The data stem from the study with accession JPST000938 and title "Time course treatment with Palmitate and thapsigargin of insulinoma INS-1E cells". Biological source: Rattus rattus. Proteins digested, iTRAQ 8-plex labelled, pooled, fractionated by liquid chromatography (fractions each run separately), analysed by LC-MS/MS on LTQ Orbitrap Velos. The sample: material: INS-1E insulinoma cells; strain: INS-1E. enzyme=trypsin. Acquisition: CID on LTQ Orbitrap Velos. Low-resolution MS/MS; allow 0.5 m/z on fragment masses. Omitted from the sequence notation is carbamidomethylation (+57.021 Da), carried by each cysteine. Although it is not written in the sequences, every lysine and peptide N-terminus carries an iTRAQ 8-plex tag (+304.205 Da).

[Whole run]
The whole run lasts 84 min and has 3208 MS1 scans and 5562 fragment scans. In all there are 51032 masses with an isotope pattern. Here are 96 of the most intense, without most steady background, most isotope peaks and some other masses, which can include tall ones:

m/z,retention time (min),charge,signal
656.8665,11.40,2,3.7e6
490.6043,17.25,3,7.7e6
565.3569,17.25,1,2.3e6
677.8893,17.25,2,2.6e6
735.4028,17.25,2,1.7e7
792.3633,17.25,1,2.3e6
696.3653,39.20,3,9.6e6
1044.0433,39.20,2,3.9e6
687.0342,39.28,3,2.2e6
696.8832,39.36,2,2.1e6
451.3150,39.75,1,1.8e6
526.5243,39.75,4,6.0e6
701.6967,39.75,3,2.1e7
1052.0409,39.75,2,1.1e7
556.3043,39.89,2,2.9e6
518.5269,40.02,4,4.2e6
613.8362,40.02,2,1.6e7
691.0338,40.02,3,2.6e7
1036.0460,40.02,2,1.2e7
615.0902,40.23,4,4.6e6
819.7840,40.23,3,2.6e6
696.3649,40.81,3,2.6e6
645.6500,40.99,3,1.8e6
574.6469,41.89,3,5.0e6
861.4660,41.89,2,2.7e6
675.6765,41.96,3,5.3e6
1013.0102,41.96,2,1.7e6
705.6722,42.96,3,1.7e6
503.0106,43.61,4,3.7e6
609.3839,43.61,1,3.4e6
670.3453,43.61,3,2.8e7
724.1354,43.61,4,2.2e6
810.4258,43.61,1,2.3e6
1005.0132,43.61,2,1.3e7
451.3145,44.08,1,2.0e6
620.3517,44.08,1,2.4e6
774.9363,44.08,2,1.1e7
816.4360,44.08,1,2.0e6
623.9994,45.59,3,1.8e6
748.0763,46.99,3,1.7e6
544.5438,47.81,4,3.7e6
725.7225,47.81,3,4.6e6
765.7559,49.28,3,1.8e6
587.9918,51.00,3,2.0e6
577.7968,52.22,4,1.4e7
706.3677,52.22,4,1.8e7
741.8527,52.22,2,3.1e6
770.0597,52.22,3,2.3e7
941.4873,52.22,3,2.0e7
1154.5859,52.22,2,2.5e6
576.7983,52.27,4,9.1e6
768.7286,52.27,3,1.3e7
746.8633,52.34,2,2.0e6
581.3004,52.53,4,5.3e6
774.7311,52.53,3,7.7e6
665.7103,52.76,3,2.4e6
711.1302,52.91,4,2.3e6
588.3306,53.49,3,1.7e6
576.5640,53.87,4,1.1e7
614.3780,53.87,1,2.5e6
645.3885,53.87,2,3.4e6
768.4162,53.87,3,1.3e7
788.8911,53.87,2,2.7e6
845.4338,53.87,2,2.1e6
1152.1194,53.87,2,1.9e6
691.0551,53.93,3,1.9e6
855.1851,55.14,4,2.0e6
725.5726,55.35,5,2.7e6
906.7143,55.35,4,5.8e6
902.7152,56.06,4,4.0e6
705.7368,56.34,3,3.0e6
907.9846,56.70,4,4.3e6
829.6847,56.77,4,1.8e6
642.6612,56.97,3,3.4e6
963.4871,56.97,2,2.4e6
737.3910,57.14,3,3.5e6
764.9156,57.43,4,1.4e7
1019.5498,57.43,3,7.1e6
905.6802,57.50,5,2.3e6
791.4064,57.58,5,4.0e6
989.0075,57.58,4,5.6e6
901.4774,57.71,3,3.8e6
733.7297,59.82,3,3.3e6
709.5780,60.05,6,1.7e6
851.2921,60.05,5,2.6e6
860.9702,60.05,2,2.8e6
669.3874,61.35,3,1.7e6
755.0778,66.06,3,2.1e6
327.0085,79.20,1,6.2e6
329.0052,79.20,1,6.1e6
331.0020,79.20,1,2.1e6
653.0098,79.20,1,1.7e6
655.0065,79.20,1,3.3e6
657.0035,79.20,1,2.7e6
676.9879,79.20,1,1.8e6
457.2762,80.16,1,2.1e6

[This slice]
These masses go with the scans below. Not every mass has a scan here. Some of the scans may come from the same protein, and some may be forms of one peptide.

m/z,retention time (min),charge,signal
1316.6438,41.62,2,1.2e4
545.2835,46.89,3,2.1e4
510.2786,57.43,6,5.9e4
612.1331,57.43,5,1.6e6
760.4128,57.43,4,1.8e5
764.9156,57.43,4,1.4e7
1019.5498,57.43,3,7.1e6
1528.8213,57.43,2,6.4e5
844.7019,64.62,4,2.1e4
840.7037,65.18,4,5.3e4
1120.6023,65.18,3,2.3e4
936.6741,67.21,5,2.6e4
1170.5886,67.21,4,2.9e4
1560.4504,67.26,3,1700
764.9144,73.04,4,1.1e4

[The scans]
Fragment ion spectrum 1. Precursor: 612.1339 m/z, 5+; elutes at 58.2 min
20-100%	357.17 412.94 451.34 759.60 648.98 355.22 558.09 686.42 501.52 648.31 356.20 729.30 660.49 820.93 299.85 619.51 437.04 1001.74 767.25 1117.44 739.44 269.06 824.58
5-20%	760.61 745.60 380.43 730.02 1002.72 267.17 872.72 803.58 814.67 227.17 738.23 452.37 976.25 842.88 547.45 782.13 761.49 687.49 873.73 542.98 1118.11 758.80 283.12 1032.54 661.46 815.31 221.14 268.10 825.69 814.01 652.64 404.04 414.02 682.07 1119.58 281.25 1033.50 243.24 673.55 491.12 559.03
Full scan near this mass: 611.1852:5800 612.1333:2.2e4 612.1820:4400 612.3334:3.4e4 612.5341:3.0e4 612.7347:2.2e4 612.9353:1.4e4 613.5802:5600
Putative peptide: ELLVIELSDNPGVHEPGEPEFK
How sure: confident, 99%
Lower-ranked matches: none found
Peak labels: y1 +K = 451.34, y2++ +F = 299.85, y4 +PE = 824.58, y4++ = 412.94, y12++ = 814.01, y15+++ +SDN = 648.31, y16+++ +L = 686.42, y17+++ +E = 729.30, b2 +EL = 547.45, b3 +L = 660.49, b4 +V = 759.60, b5 +I = 872.72, b5++ = 437.04, b6 +E = 1001.74, b6++ = 501.52, b7++ +L = 558.09, b13++ = 842.88, b18++ = 1117.44, y1 13C = 452.37, b3 13C = 661.46, b4 13C = 760.61, y4 13C = 825.69, b5 13C = 873.73, b6 13C = 1002.72

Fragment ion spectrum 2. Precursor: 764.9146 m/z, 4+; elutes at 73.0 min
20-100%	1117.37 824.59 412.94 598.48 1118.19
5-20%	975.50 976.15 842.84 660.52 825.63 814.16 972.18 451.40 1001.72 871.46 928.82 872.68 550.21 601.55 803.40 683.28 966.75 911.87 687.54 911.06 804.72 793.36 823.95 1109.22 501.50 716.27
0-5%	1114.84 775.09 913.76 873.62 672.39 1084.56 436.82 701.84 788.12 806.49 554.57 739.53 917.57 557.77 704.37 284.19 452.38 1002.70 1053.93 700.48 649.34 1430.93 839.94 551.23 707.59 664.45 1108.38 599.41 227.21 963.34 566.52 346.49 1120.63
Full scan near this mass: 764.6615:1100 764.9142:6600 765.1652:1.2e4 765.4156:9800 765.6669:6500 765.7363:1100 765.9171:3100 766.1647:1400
The same neutral mass as scan 1, at another charge, but 15 min later. Shared peaks include scan 1's b3, b6, b13++, b18++, y1, y4, y4++ and y12++.
Putative peptide: ELLVIELSDNPGVHEPGEPEFK
How sure: confident, 99%
Lower-ranked matches: none found
Peak labels: y1 +K = 451.40, y2 +F = 598.48, y4 +PE = 824.59, y4++ = 412.94, y7++ +PGE = 554.57, y9++ +HE = 687.54, y12++ +PGV = 814.16, y14++ +DN = 928.82, y15++ +S = 972.18, b3 +ELL = 660.52, b6 +VIE = 1001.72, b7 +L = 1114.84, b8++ +S = 601.55, b10 +DN = 1430.93, b13++ +PGV = 842.84, b14++ +H = 911.06, b15++ +E = 975.50, b18++ +PGE = 1117.37, y4-H2O = 806.49, y1 13C = 452.38, y2 13C = 599.41, y4 13C = 825.63, b6 13C = 1002.70

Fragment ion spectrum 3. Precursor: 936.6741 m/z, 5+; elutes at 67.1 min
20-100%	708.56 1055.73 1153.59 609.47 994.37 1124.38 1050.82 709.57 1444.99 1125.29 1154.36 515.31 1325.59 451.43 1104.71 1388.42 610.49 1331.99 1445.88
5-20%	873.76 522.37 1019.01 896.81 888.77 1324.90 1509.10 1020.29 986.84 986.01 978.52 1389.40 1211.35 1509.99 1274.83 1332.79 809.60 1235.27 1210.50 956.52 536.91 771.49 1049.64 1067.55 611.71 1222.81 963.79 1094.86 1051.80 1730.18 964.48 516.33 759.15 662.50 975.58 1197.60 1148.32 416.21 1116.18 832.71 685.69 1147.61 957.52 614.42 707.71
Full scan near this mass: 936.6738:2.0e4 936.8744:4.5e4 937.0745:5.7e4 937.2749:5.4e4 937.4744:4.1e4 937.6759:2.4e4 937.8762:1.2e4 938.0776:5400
Putative peptide: EGPEGANLFIYHLPQEFGDQDLLQM(ox)FM(ox)PFGNVVSAK
How sure: confident, 99%
Lower-ranked matches: none found
Peak labels: y1 +K = 451.43, y2 +A = 522.37, y3 +S = 609.47, y4 +V = 708.56, y7 +GNV = 978.52, y9 +PF = 1222.81, y10++ +M(ox) = 685.69, y11++ +F = 759.15, y12++ +M(ox) = 832.71, y13++ +Q = 896.81, b8++ = 536.91, b13++ = 873.76, b15++ +PQ = 986.01, b16++ +E = 1050.82, b17++ +F = 1124.38, b19++ +GD = 1210.50, b21++ +QD = 1331.99, b22++ +L = 1388.42, b23++ +L = 1444.99, b24++ +Q = 1509.10, y3 13C = 610.49, y4 13C = 709.57

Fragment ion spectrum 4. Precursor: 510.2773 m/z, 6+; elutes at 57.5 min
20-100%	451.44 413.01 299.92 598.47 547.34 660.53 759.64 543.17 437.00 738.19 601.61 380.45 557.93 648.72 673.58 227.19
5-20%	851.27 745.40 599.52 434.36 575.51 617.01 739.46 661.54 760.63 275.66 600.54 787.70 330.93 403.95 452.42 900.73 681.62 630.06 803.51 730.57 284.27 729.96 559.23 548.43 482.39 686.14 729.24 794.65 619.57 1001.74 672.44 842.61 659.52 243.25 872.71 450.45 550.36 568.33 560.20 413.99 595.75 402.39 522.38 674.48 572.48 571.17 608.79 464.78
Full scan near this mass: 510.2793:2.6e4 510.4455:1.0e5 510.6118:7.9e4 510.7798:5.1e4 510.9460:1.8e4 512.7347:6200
Same neutral mass as scan 2, at another charge, but 15 min earlier. Shared peaks include scan 2's b3, b6, b8++, b13++, y1, y2 and y4++.
Putative peptide: ELLVIELSDNPGVHEPGEPEFK
How sure: confident, 99%
Lower-ranked matches: none found
Peak labels: y1 +K = 451.44, y2 +F = 598.47, y2++ = 299.92, y4++ +PE = 413.01, y12+++ = 543.17, y15+++ +SDN = 648.72, b1 +E = 434.36, b2 +L = 547.34, b3 +L = 660.53, b4 +V = 759.64, b5 +I = 872.71, b5++ = 437.00, b6 +E = 1001.74, b8++ +LS = 601.61, b13++ = 842.61, y1 13C = 452.42, b2 13C = 548.43, y2 13C = 599.52, b3 13C = 661.54, b4 13C = 760.63

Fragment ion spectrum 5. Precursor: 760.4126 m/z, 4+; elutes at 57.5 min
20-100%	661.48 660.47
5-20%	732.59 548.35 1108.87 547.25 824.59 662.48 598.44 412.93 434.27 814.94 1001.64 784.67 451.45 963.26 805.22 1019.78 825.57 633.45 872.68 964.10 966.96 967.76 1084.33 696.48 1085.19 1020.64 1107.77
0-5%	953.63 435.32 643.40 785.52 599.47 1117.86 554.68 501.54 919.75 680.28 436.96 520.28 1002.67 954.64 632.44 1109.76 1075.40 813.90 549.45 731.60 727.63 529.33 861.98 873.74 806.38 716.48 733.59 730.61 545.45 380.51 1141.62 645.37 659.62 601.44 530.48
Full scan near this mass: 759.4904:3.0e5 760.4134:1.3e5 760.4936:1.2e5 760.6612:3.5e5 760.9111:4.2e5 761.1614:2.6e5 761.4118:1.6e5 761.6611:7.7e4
Putative peptide: ELLVIELSD(-h2o)NPGVHEPGEPEFK
How sure: possible, 40%
Lower-ranked matches: ELLVIELSDNPGVHE(-h2o)PGEPEFK [unlikely, 25%]; ELLVIELSDNPGVHEPGE(-h2o)PEFK [unlikely, 10%]; ELLVIELS(-h2o)DNPGVHEPGEPEFK [unlikely, 10%]
The fragments leave the site open.
Peak labels (best match): y1 +K = 451.45, y2 +F = 598.44, y4 +PE = 824.59, y4++ = 412.93, y5 +E = 953.63, b1 +E = 434.27, b2 +L = 547.25, b3 +L = 660.47, b5 +VI = 872.68, b6 +E = 1001.64, b2-H2O = 529.33, a3 = 632.44, y2 13C = 599.47, y4 13C = 825.57, b5 13C = 873.74, y5 13C = 954.64, b6 13C = 1002.67

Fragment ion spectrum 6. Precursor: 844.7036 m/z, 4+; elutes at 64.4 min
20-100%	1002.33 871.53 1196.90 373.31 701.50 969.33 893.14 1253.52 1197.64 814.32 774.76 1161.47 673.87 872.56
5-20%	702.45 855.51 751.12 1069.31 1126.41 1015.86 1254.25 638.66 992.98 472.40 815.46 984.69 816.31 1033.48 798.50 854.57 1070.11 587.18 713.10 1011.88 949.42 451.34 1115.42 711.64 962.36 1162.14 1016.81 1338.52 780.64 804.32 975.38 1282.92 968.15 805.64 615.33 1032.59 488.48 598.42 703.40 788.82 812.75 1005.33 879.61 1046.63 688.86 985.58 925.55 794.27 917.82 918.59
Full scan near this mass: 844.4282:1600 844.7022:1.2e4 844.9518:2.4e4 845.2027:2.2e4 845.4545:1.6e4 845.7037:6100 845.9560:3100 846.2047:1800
Putative peptide: NCP(ox)LIDLEAPSLLHQDLAALGINDVPTR
How sure: likely, 70%
Lower-ranked matches: none found
Peak labels: y3 +PTR = 373.31, y4 +V = 472.40, y5 +D = 587.18, y6 +N = 701.50, y8 +GI = 871.53, y9 +L = 984.69, y19++ = 1015.86, b4 = 805.64, b6 +ID = 1033.48, b15++ = 1011.88, b16++ +D = 1069.31, b18++ +LA = 1161.47, b19++ +A = 1196.90, b20++ +L = 1253.52, b22++ +GI = 1338.52, y8-NH3 = 854.57, y7 or y23-H2O+++ = 814.32, y6 13C = 702.45, y8 13C = 872.56, y9 13C = 985.58

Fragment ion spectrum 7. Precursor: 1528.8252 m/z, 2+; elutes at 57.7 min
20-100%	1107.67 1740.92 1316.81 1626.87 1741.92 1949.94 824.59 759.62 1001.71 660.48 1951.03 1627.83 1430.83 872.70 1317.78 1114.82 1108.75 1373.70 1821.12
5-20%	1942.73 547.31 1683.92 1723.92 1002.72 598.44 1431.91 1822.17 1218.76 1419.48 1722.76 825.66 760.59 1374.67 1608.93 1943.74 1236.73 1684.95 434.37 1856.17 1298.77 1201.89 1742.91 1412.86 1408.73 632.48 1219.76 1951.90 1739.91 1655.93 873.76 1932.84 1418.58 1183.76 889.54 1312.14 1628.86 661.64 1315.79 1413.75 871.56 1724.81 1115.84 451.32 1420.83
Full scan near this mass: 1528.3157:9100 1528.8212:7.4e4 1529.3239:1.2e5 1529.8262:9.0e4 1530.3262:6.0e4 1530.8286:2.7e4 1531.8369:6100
Same neutral mass as scan 1, at another charge and at about the same time. Shared peaks include scan 1's b2, b3, b4, b5, b6, y1 and y4.
Putative peptide: ELLVIELSDNPGVHEPGEPEFK
How sure: confident, 99%
Lower-ranked matches: none found
Peak labels: y1 +K = 451.32, y2 +F = 598.44, y4 +PE = 824.59, y7 +PGE = 1107.67, y8 +E = 1236.73, y9 +H = 1373.70, y12 +PGV = 1626.87, y13 +N = 1740.92, y14 +D = 1856.17, y15 +S = 1942.73, y21++ = 1312.14, b1 +E = 434.37, b2 +L = 547.31, b3 +L = 660.48, b4 +V = 759.62, b5 +I = 872.70, b6 +E = 1001.71, b7 +L = 1114.82, b8 +S = 1201.89, b9 +D = 1316.81, b10 +N = 1430.83, b13 +PGV = 1683.92, b14 +H = 1821.12, b15 +E = 1949.94, y8-H2O = 1218.76, y12-H2O = 1608.93, y13-NH3 = 1723.92, b8-H2O = 1183.76, b9-H2O = 1298.77, b10-H2O = 1412.86, a3 = 632.48, a13 = 1655.93, b3 13C = 661.64, b4 13C = 760.59, y4 13C = 825.66, b5 13C = 873.76, b6 13C = 1002.72, y7 13C = 1108.75, b7 13C = 1115.84, b9 13C = 1317.78, y9 13C = 1374.67, b10 13C = 1431.91, y12 13C = 1627.83, b13 13C = 1684.95, y13-NH3 13C = 1724.81, y13 13C = 1741.92, b14 13C = 1822.17, y15 13C = 1943.74, b15 13C = 1951.03

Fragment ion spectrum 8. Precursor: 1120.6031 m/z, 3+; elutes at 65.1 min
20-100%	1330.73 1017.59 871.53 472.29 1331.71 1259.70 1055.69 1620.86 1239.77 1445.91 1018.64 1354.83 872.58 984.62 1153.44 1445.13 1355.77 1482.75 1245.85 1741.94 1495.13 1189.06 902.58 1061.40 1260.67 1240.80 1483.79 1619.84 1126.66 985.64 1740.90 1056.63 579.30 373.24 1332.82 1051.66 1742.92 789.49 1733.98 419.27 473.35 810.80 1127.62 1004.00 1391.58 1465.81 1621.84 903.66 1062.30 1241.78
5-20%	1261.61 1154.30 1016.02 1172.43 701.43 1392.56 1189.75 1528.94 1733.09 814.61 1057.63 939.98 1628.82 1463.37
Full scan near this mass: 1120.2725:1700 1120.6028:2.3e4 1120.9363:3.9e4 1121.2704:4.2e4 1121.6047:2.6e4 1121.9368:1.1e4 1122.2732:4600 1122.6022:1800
Putative peptide: NCPLIDLEAPSLLHQDLAALGINDVPTR
How sure: confident, 99%
Lower-ranked matches: none found
Peak labels: y3 +PTR = 373.24, y4 +V = 472.29, y6 +ND = 701.43, y8 +GI = 871.53, y9 +L = 984.62, y10 +A = 1055.69, y11 +A = 1126.66, y12 +L = 1239.77, y13 +D = 1354.83, y14 +Q = 1482.75, y15 +H = 1619.84, y15++ = 810.80, y16 +L = 1733.09, y19++ +PSL = 1016.02, y22++ +LEA = 1172.43, y26++ = 1391.58, b1 +N = 419.27, b2 +C = 579.30, b4 +PL = 789.49, b5 +I = 902.58, b6 +D = 1017.59, b8 +LE = 1259.70, b9 +A = 1330.73, b13 = 1740.90, b14++ +H = 939.98, b15++ +Q = 1004.00, b16++ +D = 1061.40, b18++ +LA = 1153.44, b19++ +A = 1189.06, b24++ = 1445.13, y14-NH3 = 1465.81, y7 or b12++ = 814.61, y4 13C = 473.35, y8 13C = 872.58, b5 13C = 903.66, y9 13C = 985.64, b6 13C = 1018.64, y10 13C = 1056.63, y11 13C = 1127.62, y12 13C = 1240.80, b8 13C = 1260.67, b9 13C = 1331.71, y13 13C = 1355.77, y14 13C = 1483.79, b13 13C = 1741.94

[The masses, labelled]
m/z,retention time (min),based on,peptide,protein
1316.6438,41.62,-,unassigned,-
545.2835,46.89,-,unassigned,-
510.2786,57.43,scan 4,ELLVIELSDNPGVHEPGEPEFK,Cpe
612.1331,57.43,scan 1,ELLVIELSDNPGVHEPGEPEFK,Cpe
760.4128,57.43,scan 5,ELLVIELSD(-h2o)NPGVHEPGEPEFK (site uncertain),Cpe
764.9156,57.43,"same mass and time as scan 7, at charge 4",ELLVIELSDNPGVHEPGEPEFK,Cpe
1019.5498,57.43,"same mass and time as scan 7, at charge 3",ELLVIELSDNPGVHEPGEPEFK,Cpe
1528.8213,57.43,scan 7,ELLVIELSDNPGVHEPGEPEFK,Cpe
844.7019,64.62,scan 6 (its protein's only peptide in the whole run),NCP(ox)LIDLEAPSLLHQDLAALGINDVPTR (uncertain),"Ears2, if the peptide is right (rests on one peptide)"
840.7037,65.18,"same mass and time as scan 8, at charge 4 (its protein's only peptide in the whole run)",NCPLIDLEAPSLLHQDLAALGINDVPTR,Ears2 (rests on one peptide)
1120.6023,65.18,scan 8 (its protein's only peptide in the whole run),NCPLIDLEAPSLLHQDLAALGINDVPTR,Ears2 (rests on one peptide)
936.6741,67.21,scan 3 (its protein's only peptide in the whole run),EGPEGANLFIYHLPQEFGDQDLLQM(ox)FM(ox)PFGNVVSAK,Celf1 (rests on one peptide)
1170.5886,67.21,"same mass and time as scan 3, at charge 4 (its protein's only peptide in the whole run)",EGPEGANLFIYHLPQEFGDQDLLQM(ox)FM(ox)PFGNVVSAK,Celf1 (rests on one peptide)
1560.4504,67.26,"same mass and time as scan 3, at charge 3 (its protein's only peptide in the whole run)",EGPEGANLFIYHLPQEFGDQDLLQM(ox)FM(ox)PFGNVVSAK,Celf1 (rests on one peptide)
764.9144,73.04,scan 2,ELLVIELSDNPGVHEPGEPEFK,Cpe